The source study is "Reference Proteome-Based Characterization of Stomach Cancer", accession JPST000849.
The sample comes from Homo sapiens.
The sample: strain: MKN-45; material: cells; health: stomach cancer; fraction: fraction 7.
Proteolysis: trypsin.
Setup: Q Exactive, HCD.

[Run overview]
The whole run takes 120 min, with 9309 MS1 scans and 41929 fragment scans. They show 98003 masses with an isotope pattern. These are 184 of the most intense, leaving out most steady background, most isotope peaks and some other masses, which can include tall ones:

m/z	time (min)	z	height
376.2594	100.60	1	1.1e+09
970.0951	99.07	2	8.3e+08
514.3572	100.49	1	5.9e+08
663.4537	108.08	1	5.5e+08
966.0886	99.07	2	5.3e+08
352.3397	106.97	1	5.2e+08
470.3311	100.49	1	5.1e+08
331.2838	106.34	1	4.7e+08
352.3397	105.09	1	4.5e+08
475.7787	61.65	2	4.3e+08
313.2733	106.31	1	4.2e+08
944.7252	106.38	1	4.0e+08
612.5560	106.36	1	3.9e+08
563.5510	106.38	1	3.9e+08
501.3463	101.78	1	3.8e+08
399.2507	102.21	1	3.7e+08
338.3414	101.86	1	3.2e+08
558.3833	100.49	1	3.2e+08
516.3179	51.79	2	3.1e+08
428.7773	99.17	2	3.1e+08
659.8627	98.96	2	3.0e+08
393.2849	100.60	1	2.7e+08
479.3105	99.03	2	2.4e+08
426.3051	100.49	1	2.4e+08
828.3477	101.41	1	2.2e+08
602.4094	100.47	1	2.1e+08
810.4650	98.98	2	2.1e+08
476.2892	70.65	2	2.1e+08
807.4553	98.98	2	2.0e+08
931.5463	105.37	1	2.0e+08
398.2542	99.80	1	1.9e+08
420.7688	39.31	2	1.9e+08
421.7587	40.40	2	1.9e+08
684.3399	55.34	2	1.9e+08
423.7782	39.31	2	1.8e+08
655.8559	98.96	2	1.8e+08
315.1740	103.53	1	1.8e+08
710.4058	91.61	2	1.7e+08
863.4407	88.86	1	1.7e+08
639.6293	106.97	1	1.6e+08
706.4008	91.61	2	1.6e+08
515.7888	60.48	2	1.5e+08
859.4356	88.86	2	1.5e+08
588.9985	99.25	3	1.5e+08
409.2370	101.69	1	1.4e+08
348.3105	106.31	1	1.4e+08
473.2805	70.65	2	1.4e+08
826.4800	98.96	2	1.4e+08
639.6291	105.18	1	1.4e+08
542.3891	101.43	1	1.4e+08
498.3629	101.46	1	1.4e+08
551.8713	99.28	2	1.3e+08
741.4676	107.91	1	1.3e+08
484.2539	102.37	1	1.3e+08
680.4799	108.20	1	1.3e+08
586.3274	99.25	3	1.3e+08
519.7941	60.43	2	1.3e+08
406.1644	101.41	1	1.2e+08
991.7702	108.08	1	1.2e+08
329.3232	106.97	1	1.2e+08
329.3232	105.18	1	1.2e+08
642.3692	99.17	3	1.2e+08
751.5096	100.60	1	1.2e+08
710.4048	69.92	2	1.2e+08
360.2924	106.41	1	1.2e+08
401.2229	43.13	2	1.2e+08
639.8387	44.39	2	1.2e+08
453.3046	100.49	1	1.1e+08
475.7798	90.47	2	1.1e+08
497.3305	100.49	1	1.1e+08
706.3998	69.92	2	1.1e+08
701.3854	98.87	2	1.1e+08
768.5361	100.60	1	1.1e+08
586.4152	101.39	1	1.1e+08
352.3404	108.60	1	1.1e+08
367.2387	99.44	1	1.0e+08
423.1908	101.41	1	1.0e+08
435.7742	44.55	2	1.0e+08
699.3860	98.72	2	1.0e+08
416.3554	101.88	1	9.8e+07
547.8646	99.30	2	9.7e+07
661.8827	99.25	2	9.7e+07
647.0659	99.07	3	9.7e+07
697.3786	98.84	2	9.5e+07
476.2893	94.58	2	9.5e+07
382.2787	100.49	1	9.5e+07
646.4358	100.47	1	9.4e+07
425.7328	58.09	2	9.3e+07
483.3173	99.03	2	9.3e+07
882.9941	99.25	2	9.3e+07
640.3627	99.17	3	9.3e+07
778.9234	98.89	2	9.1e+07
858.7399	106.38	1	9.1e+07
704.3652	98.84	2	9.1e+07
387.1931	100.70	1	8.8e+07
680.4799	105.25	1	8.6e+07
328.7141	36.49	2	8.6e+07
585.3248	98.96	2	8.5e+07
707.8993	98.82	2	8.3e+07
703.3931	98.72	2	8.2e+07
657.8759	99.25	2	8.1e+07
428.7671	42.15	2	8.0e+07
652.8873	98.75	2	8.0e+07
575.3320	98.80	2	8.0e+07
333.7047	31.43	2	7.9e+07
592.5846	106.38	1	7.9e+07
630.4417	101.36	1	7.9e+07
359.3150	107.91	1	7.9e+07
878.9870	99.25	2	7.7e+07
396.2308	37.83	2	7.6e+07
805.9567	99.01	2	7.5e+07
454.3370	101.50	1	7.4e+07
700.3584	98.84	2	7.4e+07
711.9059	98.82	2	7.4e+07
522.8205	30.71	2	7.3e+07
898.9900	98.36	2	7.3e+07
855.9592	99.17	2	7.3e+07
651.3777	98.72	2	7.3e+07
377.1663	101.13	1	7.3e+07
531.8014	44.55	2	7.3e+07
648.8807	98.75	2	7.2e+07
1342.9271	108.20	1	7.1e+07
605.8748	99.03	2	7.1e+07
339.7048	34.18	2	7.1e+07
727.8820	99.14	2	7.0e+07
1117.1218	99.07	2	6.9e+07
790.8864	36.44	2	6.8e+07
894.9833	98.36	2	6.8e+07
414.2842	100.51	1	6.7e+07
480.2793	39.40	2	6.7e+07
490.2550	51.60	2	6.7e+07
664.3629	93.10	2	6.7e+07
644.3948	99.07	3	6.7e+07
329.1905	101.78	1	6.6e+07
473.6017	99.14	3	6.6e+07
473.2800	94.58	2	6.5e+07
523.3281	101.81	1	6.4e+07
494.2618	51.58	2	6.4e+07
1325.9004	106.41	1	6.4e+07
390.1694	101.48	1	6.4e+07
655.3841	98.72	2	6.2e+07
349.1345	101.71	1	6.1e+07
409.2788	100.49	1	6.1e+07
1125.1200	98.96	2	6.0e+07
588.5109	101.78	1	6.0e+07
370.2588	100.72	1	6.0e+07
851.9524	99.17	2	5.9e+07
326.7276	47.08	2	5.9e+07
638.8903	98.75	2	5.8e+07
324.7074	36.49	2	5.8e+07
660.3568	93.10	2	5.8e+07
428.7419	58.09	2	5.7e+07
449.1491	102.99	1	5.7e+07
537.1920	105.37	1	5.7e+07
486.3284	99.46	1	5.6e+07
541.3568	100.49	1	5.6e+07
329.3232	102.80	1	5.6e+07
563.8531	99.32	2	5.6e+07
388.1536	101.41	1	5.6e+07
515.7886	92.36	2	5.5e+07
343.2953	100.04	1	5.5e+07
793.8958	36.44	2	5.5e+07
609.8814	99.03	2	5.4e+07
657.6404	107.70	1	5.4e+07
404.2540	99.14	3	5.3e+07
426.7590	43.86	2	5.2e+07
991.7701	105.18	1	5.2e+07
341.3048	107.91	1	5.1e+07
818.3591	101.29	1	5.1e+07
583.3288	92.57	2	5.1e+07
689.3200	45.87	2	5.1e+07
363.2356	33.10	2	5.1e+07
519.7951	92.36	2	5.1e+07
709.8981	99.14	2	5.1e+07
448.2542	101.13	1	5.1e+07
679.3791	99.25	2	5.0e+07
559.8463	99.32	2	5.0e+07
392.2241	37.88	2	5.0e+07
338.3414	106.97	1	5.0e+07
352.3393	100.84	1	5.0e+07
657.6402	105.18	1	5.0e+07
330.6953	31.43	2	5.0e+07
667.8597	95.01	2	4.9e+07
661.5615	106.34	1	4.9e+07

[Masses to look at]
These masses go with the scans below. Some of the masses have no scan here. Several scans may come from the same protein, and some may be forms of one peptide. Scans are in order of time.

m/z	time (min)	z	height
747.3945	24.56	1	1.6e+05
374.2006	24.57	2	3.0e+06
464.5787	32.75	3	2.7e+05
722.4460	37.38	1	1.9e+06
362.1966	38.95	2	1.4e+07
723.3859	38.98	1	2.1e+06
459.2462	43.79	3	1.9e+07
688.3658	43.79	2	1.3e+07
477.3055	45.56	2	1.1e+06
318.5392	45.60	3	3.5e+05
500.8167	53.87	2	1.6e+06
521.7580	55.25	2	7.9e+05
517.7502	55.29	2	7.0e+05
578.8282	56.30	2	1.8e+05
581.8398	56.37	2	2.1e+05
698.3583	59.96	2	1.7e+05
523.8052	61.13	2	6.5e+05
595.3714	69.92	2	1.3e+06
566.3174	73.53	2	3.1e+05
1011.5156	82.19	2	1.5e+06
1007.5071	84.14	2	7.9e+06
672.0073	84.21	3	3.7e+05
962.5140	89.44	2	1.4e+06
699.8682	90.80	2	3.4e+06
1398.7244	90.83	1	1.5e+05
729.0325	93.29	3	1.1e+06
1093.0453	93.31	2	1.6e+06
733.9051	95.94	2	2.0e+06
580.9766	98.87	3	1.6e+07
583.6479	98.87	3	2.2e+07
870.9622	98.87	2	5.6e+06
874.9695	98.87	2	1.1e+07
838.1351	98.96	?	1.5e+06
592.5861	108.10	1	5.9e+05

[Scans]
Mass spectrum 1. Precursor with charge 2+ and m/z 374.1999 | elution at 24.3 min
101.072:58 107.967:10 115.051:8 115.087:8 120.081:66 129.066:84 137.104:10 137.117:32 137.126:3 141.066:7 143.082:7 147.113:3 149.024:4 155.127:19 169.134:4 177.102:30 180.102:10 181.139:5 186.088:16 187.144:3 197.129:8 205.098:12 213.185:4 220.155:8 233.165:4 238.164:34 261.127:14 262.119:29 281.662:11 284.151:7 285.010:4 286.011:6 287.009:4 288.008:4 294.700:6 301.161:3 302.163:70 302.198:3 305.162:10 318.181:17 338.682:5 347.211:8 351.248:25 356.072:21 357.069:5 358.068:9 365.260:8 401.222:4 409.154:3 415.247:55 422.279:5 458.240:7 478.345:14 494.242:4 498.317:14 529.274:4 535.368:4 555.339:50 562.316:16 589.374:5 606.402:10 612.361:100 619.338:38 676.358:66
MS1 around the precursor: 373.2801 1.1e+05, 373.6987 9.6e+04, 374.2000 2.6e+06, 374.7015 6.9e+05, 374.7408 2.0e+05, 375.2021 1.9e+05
Candidate sequences:
1. AGGFLM(+15.99)K(+8.01) (0.99)
Protein: Phosphoglycerate kinase 1 (PGK1, P00558)
Peak identities:
  155.13 y1
  302.16 y2
  415.25 y3
  562.32 y4
  281.66 y4++
  619.34 y5
  676.36 y6
  338.68 y6++
  129.07 b2
  186.09 b3
  137.12 y1-H2O
  238.16 y2-CH4SO
  284.15 y2-H2O
  351.25 y3-CH4SO
  498.32 y4-CH4SO
  555.34 y5-CH4SO
  612.36 y6-CH4SO
  529.27 b6-CH4SO
  101.07 a2
  115.05 int. GG
  177.10 int. GF-CO
  205.10 int. GF
  261.13 int. LM(+15.99)
  262.12 int. GGF
  318.18 int. GFL
  120.08 imm F

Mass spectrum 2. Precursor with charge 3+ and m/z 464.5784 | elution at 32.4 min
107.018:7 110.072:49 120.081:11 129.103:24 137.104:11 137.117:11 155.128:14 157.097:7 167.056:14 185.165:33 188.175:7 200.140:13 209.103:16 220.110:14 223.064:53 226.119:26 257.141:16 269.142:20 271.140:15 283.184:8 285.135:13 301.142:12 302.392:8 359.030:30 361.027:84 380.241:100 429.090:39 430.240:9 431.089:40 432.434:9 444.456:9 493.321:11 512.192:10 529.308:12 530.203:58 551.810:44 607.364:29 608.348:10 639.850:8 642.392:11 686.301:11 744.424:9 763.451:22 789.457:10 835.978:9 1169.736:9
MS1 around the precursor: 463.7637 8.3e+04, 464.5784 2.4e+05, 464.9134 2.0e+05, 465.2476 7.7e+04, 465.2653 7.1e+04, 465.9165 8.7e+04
Candidate sequences:
1. AHSSM(+15.99)VGVNLPQK(+8.01) (0.99)
Protein: Phosphoglycerate kinase 1 (PGK1, P00558)
Peak identities:
  155.13 y1
  283.18 y2
  380.24 y3
  493.32 y4
  607.36 y5
  763.45 y7
  209.10 b2
  530.20 b5
  686.30 b7
  137.12 y1-H2O
  512.19 b5-H2O
  271.14 int. GVN
  110.07 imm H

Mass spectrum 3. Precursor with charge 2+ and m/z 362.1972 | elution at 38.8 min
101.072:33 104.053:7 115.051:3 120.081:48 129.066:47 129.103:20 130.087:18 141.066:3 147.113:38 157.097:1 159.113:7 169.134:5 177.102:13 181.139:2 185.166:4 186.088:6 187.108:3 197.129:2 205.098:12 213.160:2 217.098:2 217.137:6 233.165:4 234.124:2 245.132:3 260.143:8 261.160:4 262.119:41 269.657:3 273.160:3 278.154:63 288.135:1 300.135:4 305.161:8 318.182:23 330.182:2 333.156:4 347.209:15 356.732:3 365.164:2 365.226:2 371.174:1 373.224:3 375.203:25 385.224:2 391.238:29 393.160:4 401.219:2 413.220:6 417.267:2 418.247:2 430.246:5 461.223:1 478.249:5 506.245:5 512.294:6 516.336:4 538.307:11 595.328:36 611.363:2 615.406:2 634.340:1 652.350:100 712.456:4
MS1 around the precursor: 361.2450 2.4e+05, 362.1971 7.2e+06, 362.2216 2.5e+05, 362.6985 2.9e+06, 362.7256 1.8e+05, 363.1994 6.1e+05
Compared with scan 1, this peptide measures about 24.01 Da lighter. Recurring here: that scan's b2 and b3. Moved by the same mass, divided by the ion's charge: that scan's y2 to 278.15, y3 to 391.24, y4 to 538.31, y4++ to 269.66, y5 to 595.33.
Candidate sequences:
1. AGGFLMK (0.99)
Protein: Phosphoglycerate kinase 1 (PGK1, P00558)
Peak identities:
  147.11 y1
  278.15 y2
  391.24 y3
  538.31 y4
  269.66 y4++
  595.33 y5
  652.35 y6
  129.07 b2
  186.09 b3
  333.16 b4
  129.10 y1-H2O
  130.09 y1-NH3
  260.14 y2-H2O
  373.22 y3-H2O
  101.07 a2
  305.16 a4
  115.05 int. GG
  177.10 int. GF-CO
  205.10 int. GF
  217.14 int. LM-CO
  233.17 int. FL-CO
  245.13 int. LM
  261.16 int. FL
  262.12 int. GGF
  318.18 int. GFL
  375.20 int. GGFL
  104.05 imm M
  120.08 imm F

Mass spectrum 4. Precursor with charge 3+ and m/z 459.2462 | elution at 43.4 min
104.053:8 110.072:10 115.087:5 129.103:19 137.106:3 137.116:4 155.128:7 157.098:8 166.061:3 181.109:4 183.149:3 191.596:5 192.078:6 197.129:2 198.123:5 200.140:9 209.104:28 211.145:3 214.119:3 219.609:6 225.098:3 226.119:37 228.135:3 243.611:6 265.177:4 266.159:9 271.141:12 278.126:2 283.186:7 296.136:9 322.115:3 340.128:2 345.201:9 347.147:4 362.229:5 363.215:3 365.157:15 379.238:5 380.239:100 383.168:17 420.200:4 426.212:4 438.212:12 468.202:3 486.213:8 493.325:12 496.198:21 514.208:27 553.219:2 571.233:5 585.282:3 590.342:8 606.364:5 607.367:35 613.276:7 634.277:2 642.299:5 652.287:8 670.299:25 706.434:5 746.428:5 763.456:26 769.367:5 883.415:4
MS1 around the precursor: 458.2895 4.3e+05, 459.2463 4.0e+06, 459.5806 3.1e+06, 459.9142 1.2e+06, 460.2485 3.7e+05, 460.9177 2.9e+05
Relative to scan 2, this peptide measures about 16.00 Da lighter. Recurring here: that scan's b2, y1, y2, y3, y4, y5 and y7. Shifted by that mass: scan 2's b5 to 514.21, b7 to 670.30.
Candidate sequences:
1. AHSSMVGVNLPQK(+8.01) (0.99)
Protein: Phosphoglycerate kinase 1 (PGK1, P00558)
Peak identities:
  155.13 y1
  283.19 y2
  380.24 y3
  493.33 y4
  607.37 y5
  706.43 y6
  763.46 y7
  209.10 b2
  296.14 b3
  383.17 b4
  514.21 b5
  613.28 b6
  670.30 b7
  769.37 b8
  883.42 b9
  137.12 y1-H2O
  265.18 y2-H2O
  266.16 y2-NH3
  362.23 y3-H2O
  363.22 y3-NH3
  590.34 y5-NH3
  746.43 y7-NH3
  278.13 b3-H2O
  365.16 b4-H2O
  496.20 b5-H2O
  652.29 b7-H2O
  181.11 a2
  486.21 a5
  585.28 a6
  129.10 int. VG-CO
  157.10 int. VG
  183.15 int. LP-CO
  198.12 int. PQ-CO
  200.14 int. NL-CO
  211.15 int. LP
  214.12 int. VN
  225.10 int. HS
  226.12 int. PQ
  228.14 int. NL
  271.14 int. GVN
  104.05 imm M
  110.07 imm H

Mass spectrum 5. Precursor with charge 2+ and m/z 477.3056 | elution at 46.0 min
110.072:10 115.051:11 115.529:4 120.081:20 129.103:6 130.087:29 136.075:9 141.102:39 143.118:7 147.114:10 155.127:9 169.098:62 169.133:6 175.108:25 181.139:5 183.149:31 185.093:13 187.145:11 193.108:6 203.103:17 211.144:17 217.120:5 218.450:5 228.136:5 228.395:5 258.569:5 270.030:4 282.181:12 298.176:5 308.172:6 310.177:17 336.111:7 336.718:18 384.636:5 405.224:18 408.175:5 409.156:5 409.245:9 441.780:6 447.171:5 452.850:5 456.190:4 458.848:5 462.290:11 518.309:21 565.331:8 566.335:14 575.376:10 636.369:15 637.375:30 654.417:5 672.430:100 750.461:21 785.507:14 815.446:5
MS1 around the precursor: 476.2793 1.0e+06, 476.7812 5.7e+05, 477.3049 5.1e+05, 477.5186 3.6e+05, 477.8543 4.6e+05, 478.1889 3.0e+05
Candidate sequences:
1. APLPLGHIK(+8.01) (0.99)
Protein: Leukotriene A-4 hydrolase (LTA4H, P09960)
Peak identities:
  155.13 y1
  462.29 y4
  575.38 y5
  672.43 y6
  336.72 y6++
  785.51 y7
  441.78 y8++
  169.10 b2
  282.18 b3
  141.10 a2
  308.17 int. LGH
  405.22 int. PLGH
  518.31 int. PLGHI
  110.07 imm H

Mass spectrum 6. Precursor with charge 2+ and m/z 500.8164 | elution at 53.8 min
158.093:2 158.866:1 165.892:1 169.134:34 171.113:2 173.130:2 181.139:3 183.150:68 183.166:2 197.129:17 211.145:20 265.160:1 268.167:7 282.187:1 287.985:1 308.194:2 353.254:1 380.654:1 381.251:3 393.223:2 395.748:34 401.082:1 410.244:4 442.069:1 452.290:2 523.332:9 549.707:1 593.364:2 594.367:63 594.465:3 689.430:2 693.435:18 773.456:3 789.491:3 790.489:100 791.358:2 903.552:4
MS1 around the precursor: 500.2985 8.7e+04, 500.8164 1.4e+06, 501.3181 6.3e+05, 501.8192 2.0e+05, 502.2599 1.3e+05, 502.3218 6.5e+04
Candidate sequences:
1. PLPVALQTR(+6.02) (0.99)
Protein: Polyglutamine-binding protein 1 (PQBP1, O60828)
Peak identities:
  181.14 y1
  282.19 y2
  410.24 y3
  523.33 y4
  594.37 y5
  693.44 y6
  790.49 y7
  395.75 y7++
  452.29 y8++
  211.15 b2
  308.19 b3
  265.16 y2-NH3
  393.22 y3-NH3
  773.46 y7-NH3
  183.15 a2
  169.13 int. PV-CO
  171.11 int. VA
  197.13 int. PV
  268.17 int. PVA
  381.25 int. LPVA

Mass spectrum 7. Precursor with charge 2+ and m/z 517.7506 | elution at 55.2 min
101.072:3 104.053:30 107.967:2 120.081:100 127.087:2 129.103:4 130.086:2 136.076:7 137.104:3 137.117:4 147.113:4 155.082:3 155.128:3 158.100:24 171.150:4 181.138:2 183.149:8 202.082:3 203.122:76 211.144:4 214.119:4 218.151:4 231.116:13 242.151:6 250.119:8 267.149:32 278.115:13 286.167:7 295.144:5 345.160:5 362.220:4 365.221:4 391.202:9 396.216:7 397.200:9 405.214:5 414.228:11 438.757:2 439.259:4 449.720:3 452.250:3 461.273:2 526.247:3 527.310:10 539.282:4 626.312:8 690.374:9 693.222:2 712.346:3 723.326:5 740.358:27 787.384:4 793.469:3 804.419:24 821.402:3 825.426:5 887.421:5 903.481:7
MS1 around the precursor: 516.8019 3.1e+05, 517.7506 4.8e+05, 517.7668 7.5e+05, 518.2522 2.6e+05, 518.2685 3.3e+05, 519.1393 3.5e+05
Candidate sequences:
1. FFNSSSFAK (0.99)
Protein: Protein ITPRID2 (ITPRID2, P28290)
Peak identities:
  147.11 y1
  218.15 y2
  365.22 y3
  452.25 y4
  539.28 y5
  626.31 y6
  740.36 y7
  887.42 y8
  295.14 b2
  129.10 y1-H2O
  130.09 y1-NH3
  723.33 y7-NH3
  267.15 a2
  120.08 imm F

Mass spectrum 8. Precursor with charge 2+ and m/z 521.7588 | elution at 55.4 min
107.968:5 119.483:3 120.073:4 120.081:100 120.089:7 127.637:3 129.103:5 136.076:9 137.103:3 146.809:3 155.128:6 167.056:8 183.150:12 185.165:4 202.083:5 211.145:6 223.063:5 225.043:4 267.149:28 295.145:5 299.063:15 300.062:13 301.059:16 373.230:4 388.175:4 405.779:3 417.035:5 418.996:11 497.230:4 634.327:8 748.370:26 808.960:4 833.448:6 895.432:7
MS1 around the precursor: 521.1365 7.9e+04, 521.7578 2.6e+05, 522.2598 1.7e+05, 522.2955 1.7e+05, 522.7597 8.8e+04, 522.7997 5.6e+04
Compared with scan 7, this peptide measures about 8.02 Da heavier. Shared peaks include that scan's b2. Shifted by that mass: scan 7's y1 to 155.13, y3 to 373.23, y6 to 634.33, y7 to 748.37, y8 to 895.43.
Candidate sequences:
1. FFNSSSFAK(+8.01) (0.99)
Protein: Protein ITPRID2 (ITPRID2, P28290)
Peak identities:
  155.13 y1
  373.23 y3
  634.33 y6
  748.37 y7
  895.43 y8
  295.15 b2
  267.15 a2
  202.08 int. NS
  120.08 imm F

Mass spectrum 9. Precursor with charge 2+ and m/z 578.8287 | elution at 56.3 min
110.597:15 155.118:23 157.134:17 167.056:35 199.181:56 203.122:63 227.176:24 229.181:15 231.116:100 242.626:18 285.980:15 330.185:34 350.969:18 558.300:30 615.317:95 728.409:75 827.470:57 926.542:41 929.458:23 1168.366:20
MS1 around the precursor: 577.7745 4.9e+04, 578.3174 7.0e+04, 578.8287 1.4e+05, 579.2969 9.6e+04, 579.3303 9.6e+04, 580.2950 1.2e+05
Candidate sequences:
1. VMVVLGPQTGR (0.99)
Protein: G-patch domain and KOW motifs-containing protein (GPKOW, Q92917)
Peak identities:
  558.30 y5
  615.32 y6
  728.41 y7
  827.47 y8
  926.54 y9
  231.12 b2
  330.19 b3
  203.12 a2

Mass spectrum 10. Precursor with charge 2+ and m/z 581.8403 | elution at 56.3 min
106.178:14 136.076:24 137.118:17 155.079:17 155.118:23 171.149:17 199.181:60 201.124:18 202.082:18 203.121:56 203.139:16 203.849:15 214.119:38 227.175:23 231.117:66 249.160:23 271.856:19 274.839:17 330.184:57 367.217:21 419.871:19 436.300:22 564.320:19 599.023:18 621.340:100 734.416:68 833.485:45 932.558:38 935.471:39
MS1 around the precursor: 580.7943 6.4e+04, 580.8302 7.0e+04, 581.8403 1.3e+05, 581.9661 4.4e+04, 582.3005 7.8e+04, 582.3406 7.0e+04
Against scan 9, this peptide measures about 6.02 Da heavier. Recurring here: scan 9's b2 and b3. Moved by the same mass: scan 9's y5 to 564.32, y6 to 621.34, y7 to 734.42, y8 to 833.49, y9 to 932.56.
Candidate sequences:
1. VMVVLGPQTGR(+6.02) (0.99)
Protein: G-patch domain and KOW motifs-containing protein (GPKOW, Q92917)
Peak identities:
  564.32 y5
  621.34 y6
  734.42 y7
  833.49 y8
  932.56 y9
  231.12 b2
  330.18 b3
  203.12 a2

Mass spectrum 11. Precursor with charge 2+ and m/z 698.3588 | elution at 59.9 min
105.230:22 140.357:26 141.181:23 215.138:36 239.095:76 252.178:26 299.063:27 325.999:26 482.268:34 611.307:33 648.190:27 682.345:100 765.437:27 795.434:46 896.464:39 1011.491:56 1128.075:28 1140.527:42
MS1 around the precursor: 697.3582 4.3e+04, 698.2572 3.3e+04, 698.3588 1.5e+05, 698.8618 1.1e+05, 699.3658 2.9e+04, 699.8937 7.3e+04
Candidate sequences:
1. AALEDTLAETEAR(+6.02) (0.99)
Protein: Keratin, type I cytoskeletal 19 (KRT19, P08727) (or a close relative)
Peak identities:
  252.18 y2
  482.27 y4
  611.31 y5
  682.35 y6
  795.43 y7
  896.46 y8
  1011.49 y9
  1140.53 y10
  215.14 int. TL

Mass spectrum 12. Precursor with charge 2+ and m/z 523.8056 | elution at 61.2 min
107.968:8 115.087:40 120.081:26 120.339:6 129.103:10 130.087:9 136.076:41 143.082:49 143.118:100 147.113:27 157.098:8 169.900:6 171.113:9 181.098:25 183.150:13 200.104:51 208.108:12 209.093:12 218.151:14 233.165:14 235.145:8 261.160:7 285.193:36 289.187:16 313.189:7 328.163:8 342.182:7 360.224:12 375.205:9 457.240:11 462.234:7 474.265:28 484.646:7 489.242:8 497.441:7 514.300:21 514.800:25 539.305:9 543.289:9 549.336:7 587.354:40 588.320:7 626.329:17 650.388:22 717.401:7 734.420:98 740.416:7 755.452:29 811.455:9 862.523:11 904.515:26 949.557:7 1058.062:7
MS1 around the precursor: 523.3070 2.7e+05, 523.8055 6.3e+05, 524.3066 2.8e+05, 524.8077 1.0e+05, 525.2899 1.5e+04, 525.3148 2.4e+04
Candidate sequences:
1. AAGIFLNNVK (0.99)
Protein: Fructose-2,6-bisphosphatase TIGAR (TIGAR, Q9NQ88)
Peak identities:
  147.11 y1
  360.22 y3
  474.27 y4
  587.35 y5
  734.42 y6
  904.52 y8
  143.08 b2
  200.10 b3
  313.19 b4
  129.10 y1-H2O
  130.09 y1-NH3
  457.24 y4-NH3
  717.40 y6-NH3
  115.09 a2
  285.19 a4
  514.80 p-H2O++
  143.12 int. GI-CO
  171.11 int. GI
  233.17 int. IF-CO
  261.16 int. IF
  328.16 int. NNV
  375.21 int. FLN
  120.08 imm F

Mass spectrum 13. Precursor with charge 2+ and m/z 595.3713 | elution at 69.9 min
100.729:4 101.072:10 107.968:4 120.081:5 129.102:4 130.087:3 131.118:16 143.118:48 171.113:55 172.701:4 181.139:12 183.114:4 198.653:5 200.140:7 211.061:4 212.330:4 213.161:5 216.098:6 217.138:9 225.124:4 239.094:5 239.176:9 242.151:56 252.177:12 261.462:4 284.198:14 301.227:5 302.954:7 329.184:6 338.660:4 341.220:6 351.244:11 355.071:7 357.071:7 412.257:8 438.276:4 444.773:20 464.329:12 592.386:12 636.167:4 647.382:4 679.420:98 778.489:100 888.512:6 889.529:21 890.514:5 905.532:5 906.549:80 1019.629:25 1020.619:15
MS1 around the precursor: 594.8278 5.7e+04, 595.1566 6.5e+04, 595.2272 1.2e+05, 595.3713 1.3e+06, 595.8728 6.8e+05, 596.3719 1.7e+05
Candidate sequences:
1. AVIQVSQIVAR(+6.02) (0.99)
Protein: L-xylulose reductase (DCXR, Q7Z4W1)
Peak identities:
  181.14 y1
  252.18 y2
  351.24 y3
  464.33 y4
  592.39 y5
  679.42 y6
  778.49 y7
  906.55 y8
  1019.63 y9
  171.11 b2
  284.20 b3
  412.26 b4
  889.53 y8-NH3
  444.77 y8-H2O++
  143.12 a2
  213.16 int. VI
  216.10 int. SQ
  242.15 int. IQ
  329.18 int. SQI
  341.22 int. VIQ
  101.07 imm Q

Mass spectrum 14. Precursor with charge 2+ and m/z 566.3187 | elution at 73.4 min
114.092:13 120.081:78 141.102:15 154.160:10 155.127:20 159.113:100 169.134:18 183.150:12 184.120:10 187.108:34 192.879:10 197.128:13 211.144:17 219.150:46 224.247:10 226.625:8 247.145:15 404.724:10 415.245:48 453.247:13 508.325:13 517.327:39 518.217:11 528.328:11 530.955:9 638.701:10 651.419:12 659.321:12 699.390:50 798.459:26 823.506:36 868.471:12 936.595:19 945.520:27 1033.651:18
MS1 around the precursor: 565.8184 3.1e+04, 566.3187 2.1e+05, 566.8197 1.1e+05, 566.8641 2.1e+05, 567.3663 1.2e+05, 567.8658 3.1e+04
Candidate sequences:
1. SVFVGNLPYK(+8.01) (0.99)
Protein: RNA-binding protein 34 (RBM34, P42696)
Peak identities:
  155.13 y1
  415.25 y3
  528.33 y4
  699.39 y6
  798.46 y7
  945.52 y8
  187.11 b2
  159.11 a2
  183.15 int. LP-CO
  211.14 int. LP
  219.15 int. VF-CO
  247.15 int. VF
  120.08 imm F

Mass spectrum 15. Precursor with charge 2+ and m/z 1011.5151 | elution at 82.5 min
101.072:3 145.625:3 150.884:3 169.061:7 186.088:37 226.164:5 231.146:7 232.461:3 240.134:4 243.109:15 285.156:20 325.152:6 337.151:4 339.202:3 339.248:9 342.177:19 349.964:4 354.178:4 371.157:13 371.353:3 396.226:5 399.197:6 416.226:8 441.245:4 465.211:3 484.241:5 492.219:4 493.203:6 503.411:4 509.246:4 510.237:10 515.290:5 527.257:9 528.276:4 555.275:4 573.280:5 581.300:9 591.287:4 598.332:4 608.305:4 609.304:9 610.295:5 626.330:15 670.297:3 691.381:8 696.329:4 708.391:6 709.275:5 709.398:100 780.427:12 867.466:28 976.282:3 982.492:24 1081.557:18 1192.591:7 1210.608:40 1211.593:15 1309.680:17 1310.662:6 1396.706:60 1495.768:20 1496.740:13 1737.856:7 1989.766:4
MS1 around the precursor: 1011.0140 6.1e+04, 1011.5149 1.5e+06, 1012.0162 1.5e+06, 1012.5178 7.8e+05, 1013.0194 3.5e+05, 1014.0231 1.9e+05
Candidate sequences:
1. GQVGGQVSVEVDSAPGTDLAK(+8.01) (0.99)
Protein: Keratin, type I cytoskeletal 19 (KRT19, P08727) (or a close relative)
Peak identities:
  226.16 y2
  339.25 y3
  709.40 y7
  780.43 y8
  867.47 y9
  982.49 y10
  1081.56 y11
  1210.61 y12
  1309.68 y13
  1396.71 y14
  1495.77 y15
  186.09 b2
  285.16 b3
  342.18 b4
  399.20 b5
  527.26 b6
  626.33 b7
  691.38 y7-H2O
  1192.59 y12-H2O
  169.06 b2-NH3
  325.15 b4-NH3
  509.25 b6-H2O
  510.24 b6-NH3
  609.30 b7-NH3
  696.33 b8-NH3
  598.33 a7
  243.11 int. GGQ
  371.16 int. DSAP
  484.24 int. PGTDL
  555.28 int. PGTDLA
  101.07 imm Q

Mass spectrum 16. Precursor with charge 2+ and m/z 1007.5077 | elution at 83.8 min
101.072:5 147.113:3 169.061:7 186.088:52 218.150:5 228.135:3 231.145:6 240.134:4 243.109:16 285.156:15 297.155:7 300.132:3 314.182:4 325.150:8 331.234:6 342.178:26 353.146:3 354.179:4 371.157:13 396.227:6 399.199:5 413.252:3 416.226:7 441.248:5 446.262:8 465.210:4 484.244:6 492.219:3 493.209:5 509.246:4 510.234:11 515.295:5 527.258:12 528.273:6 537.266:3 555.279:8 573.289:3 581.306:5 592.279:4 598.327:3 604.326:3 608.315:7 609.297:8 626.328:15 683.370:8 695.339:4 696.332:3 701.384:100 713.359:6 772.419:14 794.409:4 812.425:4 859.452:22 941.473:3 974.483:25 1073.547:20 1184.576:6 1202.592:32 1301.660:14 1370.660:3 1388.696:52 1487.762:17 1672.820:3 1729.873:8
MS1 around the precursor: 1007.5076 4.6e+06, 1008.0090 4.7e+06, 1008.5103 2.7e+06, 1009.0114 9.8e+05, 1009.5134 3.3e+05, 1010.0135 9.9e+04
Against scan 15, the neutral mass is about 8.01 Da lighter. Shared peaks include scan 15's b2, b3, b4, b5, b6 and b7. Moved by the same mass: that scan's y2 to 218.15, y3 to 331.23, y7 to 701.38, y8 to 772.42, y9 to 859.45.
Candidate sequences:
1. GQVGGQVSVEVDSAPGTDLAK (0.99)
Protein: Keratin, type I cytoskeletal 19 (KRT19, P08727) (or a close relative)
Peak identities:
  147.11 y1
  218.15 y2
  331.23 y3
  446.26 y4
  604.33 y6
  701.38 y7
  772.42 y8
  859.45 y9
  974.48 y10
  1073.55 y11
  1202.59 y12
  1301.66 y13
  1388.70 y14
  1487.76 y15
  1729.87 y18
  186.09 b2
  285.16 b3
  342.18 b4
  399.20 b5
  527.26 b6
  626.33 b7
  713.36 b8
  812.43 b9
  941.47 b10
  683.37 y7-H2O
  528.27 y11-H2O++
  1184.58 y12-H2O
  169.06 b2-NH3
  325.15 b4-NH3
  509.25 b6-H2O
  510.23 b6-NH3
  608.32 b7-H2O
  609.30 b7-NH3
  696.33 b8-NH3
  794.41 b9-H2O
  314.18 a4
  228.14 int. QV
  243.11 int. GGQ
  371.16 int. DSAP
  484.24 int. PGTDL
  555.28 int. PGTDLA
  101.07 imm Q

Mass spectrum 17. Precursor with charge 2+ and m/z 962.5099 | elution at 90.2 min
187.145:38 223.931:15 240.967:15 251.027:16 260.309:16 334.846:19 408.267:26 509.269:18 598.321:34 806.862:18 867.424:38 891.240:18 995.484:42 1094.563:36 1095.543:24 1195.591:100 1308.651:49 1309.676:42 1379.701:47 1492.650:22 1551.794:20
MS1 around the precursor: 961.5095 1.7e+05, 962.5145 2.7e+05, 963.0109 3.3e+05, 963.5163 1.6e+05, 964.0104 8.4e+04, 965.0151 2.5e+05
Candidate sequences:
1. TLTGTAALTVQSQEDNLR(+6.02) (0.90)
Protein: Leukotriene A-4 hydrolase (LTA4H, P09960)
Peak identities:
  408.27 y3
  867.42 y7
  995.48 y8
  1094.56 y9
  1195.59 y10
  1379.70 y12
  1551.79 y14
  598.32 b7-H2O
  187.15 a2

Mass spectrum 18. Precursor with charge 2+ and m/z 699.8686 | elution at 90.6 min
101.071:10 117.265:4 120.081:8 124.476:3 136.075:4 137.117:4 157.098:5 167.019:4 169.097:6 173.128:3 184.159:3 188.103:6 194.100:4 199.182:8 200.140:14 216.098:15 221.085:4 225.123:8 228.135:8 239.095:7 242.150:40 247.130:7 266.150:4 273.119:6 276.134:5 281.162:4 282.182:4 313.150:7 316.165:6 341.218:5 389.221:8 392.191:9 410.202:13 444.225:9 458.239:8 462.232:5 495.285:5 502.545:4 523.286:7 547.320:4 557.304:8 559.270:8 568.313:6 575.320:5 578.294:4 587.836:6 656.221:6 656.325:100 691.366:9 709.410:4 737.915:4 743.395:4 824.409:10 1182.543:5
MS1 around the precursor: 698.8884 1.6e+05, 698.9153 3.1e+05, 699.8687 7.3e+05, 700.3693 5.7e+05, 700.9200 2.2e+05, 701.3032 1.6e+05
Candidate sequences:
1. IQFSVPAPPSQLD (0.99)
Protein: Protein phosphatase 1 regulatory subunit 1B (PPP1R1B, Q9UD71)
Peak identities:
  247.13 y2
  559.27 y5
  656.33 y6
  824.41 y8
  242.15 b2
  389.22 b3
  575.32 b5
  743.40 b7
  225.12 b2-NH3
  458.24 b4-H2O
  557.30 b5-H2O
  547.32 a5
  691.37 p-NH3++
  169.10 int. PA
  188.10 int. SQ-CO
  216.10 int. SQ
  266.15 int. PAP
  276.13 int. QF
  313.15 int. PSQ
  410.20 int. PPSQ
  462.23 int. QFSV
  523.29 int. PPSQL
  578.29 int. PAPPSQ
  101.07 imm Q
  120.08 imm F

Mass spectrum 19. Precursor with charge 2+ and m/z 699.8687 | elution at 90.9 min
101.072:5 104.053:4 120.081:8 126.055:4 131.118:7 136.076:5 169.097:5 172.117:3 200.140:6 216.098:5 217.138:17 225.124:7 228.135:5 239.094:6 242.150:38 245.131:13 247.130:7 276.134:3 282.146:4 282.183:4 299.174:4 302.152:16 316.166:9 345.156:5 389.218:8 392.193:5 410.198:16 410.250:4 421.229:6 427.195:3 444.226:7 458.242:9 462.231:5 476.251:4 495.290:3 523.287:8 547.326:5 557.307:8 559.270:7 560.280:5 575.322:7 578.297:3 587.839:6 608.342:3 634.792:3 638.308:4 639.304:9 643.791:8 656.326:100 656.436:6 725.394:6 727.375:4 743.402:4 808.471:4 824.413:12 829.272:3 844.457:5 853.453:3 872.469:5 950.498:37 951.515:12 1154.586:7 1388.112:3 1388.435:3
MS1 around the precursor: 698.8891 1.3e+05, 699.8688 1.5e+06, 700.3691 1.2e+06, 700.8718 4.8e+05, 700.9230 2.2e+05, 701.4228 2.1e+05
The same precursor as scan 18 and at about the same time. The peaks in common include scan 18's b2, b3, b5, b7, y2, y5, y6 and y8.
Candidate sequences:
1. IQFSVPAPPSQLD (0.99)
Protein: Protein phosphatase 1 regulatory subunit 1B (PPP1R1B, Q9UD71)
Peak identities:
  247.13 y2
  559.27 y5
  656.33 y6
  727.38 y7
  824.41 y8
  242.15 b2
  389.22 b3
  476.25 b4
  575.32 b5
  743.40 b7
  638.31 y6-H2O
  639.30 y6-NH3
  225.12 b2-NH3
  458.24 b4-H2O
  557.31 b5-H2O
  725.39 b7-H2O
  547.33 a5
  169.10 int. PA
  216.10 int. SQ
  276.13 int. QF
  282.15 int. PPS
  523.29 int. PPSQL
  578.30 int. PAPPSQ
  101.07 imm Q
  120.08 imm F

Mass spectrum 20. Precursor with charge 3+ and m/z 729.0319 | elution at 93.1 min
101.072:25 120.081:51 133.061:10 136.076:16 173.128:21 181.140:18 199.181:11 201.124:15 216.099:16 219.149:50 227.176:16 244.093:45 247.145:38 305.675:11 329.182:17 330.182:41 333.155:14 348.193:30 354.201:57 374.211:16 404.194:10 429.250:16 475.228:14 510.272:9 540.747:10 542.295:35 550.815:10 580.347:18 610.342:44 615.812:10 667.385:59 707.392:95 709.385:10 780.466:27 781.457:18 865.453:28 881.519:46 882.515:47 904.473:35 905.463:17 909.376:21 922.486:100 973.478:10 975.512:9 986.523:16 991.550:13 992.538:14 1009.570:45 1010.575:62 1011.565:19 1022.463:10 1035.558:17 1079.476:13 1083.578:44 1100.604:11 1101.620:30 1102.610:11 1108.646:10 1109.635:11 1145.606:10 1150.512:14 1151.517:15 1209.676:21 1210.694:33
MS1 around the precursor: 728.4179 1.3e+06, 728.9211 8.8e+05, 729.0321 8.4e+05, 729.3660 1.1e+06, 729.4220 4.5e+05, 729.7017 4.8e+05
Candidate sequences:
1. FGQAATM(+15.99)EGIGAIGGTPPAFNR(+6.02) (0.99)
Protein: Non-POU domain-containing octamer-binding protein (NONO, Q15233)
Peak identities:
  181.14 y1
  610.34 y5
  305.68 y5++
  707.39 y6
  354.20 y6++
  865.45 y8
  922.49 y9
  1035.56 y10
  333.16 b3
  404.19 b4
  475.23 b5
  909.38 b9
  1022.46 b10
  1079.48 b11
  1150.51 b12
  904.47 y9-H2O
  905.46 y9-NH3
  1145.61 y12-H2O
  216.10 int. GGT
  329.18 int. IGGT
  101.07 imm Q
  120.08 imm F
  1151.52 b12 13C

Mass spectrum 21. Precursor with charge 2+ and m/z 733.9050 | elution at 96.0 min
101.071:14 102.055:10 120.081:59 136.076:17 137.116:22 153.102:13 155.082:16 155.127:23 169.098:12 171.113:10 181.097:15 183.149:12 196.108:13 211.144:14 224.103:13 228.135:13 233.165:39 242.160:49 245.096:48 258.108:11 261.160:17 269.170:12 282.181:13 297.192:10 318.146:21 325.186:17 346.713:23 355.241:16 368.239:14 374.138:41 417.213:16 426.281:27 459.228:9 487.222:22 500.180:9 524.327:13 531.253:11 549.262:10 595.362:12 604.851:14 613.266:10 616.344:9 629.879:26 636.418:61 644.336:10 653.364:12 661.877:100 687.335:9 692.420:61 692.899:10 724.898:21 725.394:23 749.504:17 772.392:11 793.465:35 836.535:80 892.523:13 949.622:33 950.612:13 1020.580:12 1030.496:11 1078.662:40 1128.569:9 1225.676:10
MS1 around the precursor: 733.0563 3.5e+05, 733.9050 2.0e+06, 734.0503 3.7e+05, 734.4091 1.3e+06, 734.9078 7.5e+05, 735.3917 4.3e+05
Candidate sequences:
1. GSPM(+15.99)EISLPIALSK(+8.01) (0.99)
Protein: Leukotriene A-4 hydrolase (LTA4H, P09960)
Peak identities:
  155.13 y1
  242.16 y2
  355.24 y3
  426.28 y4
  636.42 y6
  749.50 y7
  836.54 y8
  949.62 y9
  1078.66 y10
  661.88 y12++
  137.12 y1-H2O
  629.88 y12-CH4SO++
  653.36 y12-NH3++
  224.10 b3-H2O
  500.18 b5-H2O
  613.27 b6-H2O
  724.90 p-H2O++
  725.39 p-NH3++
  282.18 int. PIA
  374.14 int. PM(+15.99)E
  487.22 int. PM(+15.99)EI
  687.34 int. PM(+15.99)EISL
  102.06 imm E

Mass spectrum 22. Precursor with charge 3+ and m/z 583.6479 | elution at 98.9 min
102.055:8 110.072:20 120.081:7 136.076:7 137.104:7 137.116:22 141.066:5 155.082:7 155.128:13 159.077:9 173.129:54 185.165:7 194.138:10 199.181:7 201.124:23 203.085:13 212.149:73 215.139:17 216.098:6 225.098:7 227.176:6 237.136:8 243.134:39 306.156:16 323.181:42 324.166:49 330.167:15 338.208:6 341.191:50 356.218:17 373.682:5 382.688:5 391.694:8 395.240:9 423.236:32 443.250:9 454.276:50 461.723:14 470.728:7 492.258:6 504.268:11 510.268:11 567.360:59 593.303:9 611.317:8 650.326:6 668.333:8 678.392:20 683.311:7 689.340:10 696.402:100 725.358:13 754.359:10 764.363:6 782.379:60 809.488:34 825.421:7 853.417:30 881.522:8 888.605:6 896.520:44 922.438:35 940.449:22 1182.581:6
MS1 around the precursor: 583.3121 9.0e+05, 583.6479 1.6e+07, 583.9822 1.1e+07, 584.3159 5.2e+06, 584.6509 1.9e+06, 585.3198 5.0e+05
Candidate sequences:
1. VSHVSTGGGASLELLEGK(+8.01) (0.99)
Protein: Phosphoglycerate kinase 1 (PGK1, P00558) (or a close relative)
Peak identities:
  155.13 y1
  212.15 y2
  341.19 y3
  454.28 y4
  567.36 y5
  696.40 y6
  809.49 y7
  896.52 y8
  324.17 b3
  423.24 b4
  510.27 b5
  611.32 b6
  668.33 b7
  725.36 b8
  782.38 b9
  391.69 b9++
  853.42 b10
  940.45 b11
  470.73 b11++
  1182.58 b13
  137.12 y1-H2O
  194.14 y2-H2O
  323.18 y3-H2O
  678.39 y6-H2O
  492.26 b5-H2O
  593.30 b6-H2O
  650.33 b7-H2O
  764.36 b9-H2O
  382.69 b9-H2O++
  922.44 b11-H2O
  461.72 b11-H2O++
  395.24 a4
  825.42 a10
  141.07 int. TG-H2O
  159.08 int. TG
  173.13 int. SL-CO
  199.18 int. LL-CO
  201.12 int. SL
  215.14 int. LE-CO
  216.10 int. TGG
  225.10 int. SH
  227.18 int. LL
  237.14 int. HV
  243.13 int. LE
  330.17 int. SLE
  338.21 int. LEL-H2O
  356.22 int. LEL
  443.25 int. SLEL
  102.06 imm E
  110.07 imm H

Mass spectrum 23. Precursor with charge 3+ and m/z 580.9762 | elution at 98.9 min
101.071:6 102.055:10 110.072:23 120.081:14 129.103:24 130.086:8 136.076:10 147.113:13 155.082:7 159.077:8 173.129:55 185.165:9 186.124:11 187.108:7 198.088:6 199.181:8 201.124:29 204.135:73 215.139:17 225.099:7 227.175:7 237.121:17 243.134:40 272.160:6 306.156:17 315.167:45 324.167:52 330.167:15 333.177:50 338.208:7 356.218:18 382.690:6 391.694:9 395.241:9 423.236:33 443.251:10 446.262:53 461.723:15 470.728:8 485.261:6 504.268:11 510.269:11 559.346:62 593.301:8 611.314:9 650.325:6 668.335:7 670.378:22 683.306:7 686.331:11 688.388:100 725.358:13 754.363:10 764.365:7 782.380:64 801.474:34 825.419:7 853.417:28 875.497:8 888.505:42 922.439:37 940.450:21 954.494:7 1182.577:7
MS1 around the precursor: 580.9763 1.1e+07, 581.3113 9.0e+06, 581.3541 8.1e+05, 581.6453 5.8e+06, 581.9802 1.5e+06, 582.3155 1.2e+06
Relative to scan 22, the neutral mass is about 8.02 Da lighter. Recurring here: scan 22's b7, b8, b9, b9++, b10, b11, b11++ and b13. Shifted by that mass: scan 22's y1 to 147.11, y2 to 204.14, y3 to 333.18, y4 to 446.26, y5 to 559.35.
Candidate sequences:
1. VSHVSTGGGASLELLEGK (0.99)
Protein: Phosphoglycerate kinase 1 (PGK1, P00558) (or a close relative)
Peak identities:
  147.11 y1
  204.14 y2
  333.18 y3
  446.26 y4
  559.35 y5
  688.39 y6
  801.47 y7
  888.51 y8
  187.11 b2
  324.17 b3
  423.24 b4
  510.27 b5
  611.31 b6
  668.34 b7
  725.36 b8
  782.38 b9
  391.69 b9++
  853.42 b10
  940.45 b11
  470.73 b11++
  1182.58 b13
  129.10 y1-H2O
  130.09 y1-NH3
  186.12 y2-H2O
  315.17 y3-H2O
  670.38 y6-H2O
  593.30 b6-H2O
  650.33 b7-H2O
  764.37 b9-H2O
  382.69 b9-H2O++
  922.44 b11-H2O
  461.72 b11-H2O++
  395.24 a4
  825.42 a10
  159.08 int. TG
  173.13 int. SL-CO
  199.18 int. LL-CO
  201.12 int. SL
  215.14 int. LE-CO
  225.10 int. SH
  227.18 int. LL
  243.13 int. LE
  272.16 int. ASL
  330.17 int. SLE
  338.21 int. LEL-H2O
  356.22 int. LEL
  443.25 int. SLEL
  485.26 int. ELLE
  102.06 imm E
  110.07 imm H

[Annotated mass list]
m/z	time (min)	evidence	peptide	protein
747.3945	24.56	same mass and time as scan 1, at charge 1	AGGFLM(+15.99)K(+8.01)	PGK1
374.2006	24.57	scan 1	AGGFLM(+15.99)K(+8.01)	PGK1
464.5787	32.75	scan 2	AHSSM(+15.99)VGVNLPQK(+8.01)	PGK1
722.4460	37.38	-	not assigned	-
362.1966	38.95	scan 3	AGGFLMK	PGK1
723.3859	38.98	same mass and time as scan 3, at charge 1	AGGFLMK	PGK1
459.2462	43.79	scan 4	AHSSMVGVNLPQK(+8.01)	PGK1
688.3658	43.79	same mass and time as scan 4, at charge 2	AHSSMVGVNLPQK(+8.01)	PGK1
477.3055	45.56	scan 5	APLPLGHIK(+8.01)	LTA4H
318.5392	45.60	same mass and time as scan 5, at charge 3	APLPLGHIK(+8.01)	LTA4H
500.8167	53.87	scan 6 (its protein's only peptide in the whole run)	PLPVALQTR(+6.02)	PQBP1 (rests on one peptide)
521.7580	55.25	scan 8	FFNSSSFAK(+8.01)	ITPRID2
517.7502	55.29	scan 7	FFNSSSFAK	ITPRID2
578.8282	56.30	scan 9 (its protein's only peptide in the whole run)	VMVVLGPQTGR	GPKOW (rests on one peptide)
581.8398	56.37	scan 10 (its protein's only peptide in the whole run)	VMVVLGPQTGR(+6.02)	GPKOW (rests on one peptide)
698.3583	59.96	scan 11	AALEDTLAETEAR(+6.02)	KRT19 (or a close relative)
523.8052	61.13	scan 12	AAGIFLNNVK	TIGAR
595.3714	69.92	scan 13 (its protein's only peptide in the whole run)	AVIQVSQIVAR(+6.02)	DCXR (rests on one peptide)
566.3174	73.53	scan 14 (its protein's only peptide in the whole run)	SVFVGNLPYK(+8.01)	RBM34 (rests on one peptide)
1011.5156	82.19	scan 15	GQVGGQVSVEVDSAPGTDLAK(+8.01)	KRT19 (or a close relative)
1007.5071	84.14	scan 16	GQVGGQVSVEVDSAPGTDLAK	KRT19 (or a close relative)
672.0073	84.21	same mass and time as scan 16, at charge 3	GQVGGQVSVEVDSAPGTDLAK	KRT19 (or a close relative)
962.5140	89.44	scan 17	TLTGTAALTVQSQEDNLR(+6.02)	LTA4H
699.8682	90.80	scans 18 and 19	IQFSVPAPPSQLD	PPP1R1B
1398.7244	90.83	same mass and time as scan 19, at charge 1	IQFSVPAPPSQLD	PPP1R1B
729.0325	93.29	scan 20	FGQAATM(+15.99)EGIGAIGGTPPAFNR(+6.02)	NONO
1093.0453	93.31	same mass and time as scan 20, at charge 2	FGQAATM(+15.99)EGIGAIGGTPPAFNR(+6.02)	NONO
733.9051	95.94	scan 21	GSPM(+15.99)EISLPIALSK(+8.01)	LTA4H
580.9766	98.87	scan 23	VSHVSTGGGASLELLEGK	PGK1 (or a close relative)
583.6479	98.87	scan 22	VSHVSTGGGASLELLEGK(+8.01)	PGK1 (or a close relative)
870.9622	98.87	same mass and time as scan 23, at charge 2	VSHVSTGGGASLELLEGK	PGK1 (or a close relative)
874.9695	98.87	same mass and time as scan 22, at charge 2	VSHVSTGGGASLELLEGK(+8.01)	PGK1 (or a close relative)
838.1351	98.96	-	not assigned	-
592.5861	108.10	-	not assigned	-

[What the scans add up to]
- Scans 1, 2, 3, 4, 22 and 23: 3 peptides of Phosphoglycerate kinase 1 (PGK1, P00558). These scans cover residues 172-191 and 389-406 of its 417 residues. 1 of the peptides could also come from a close relative.
- Scans 5, 17 and 21: 3 peptides of Leukotriene A-4 hydrolase (LTA4H, P09960). These scans cover residues 34-51, 84-97 and 511-519 of its 611 residues.
- Scans 11, 15 and 16: 2 peptides of Keratin, type I cytoskeletal 19 (KRT19, P08727). These scans cover residues 227-247 and 318-330 of its 400 residues.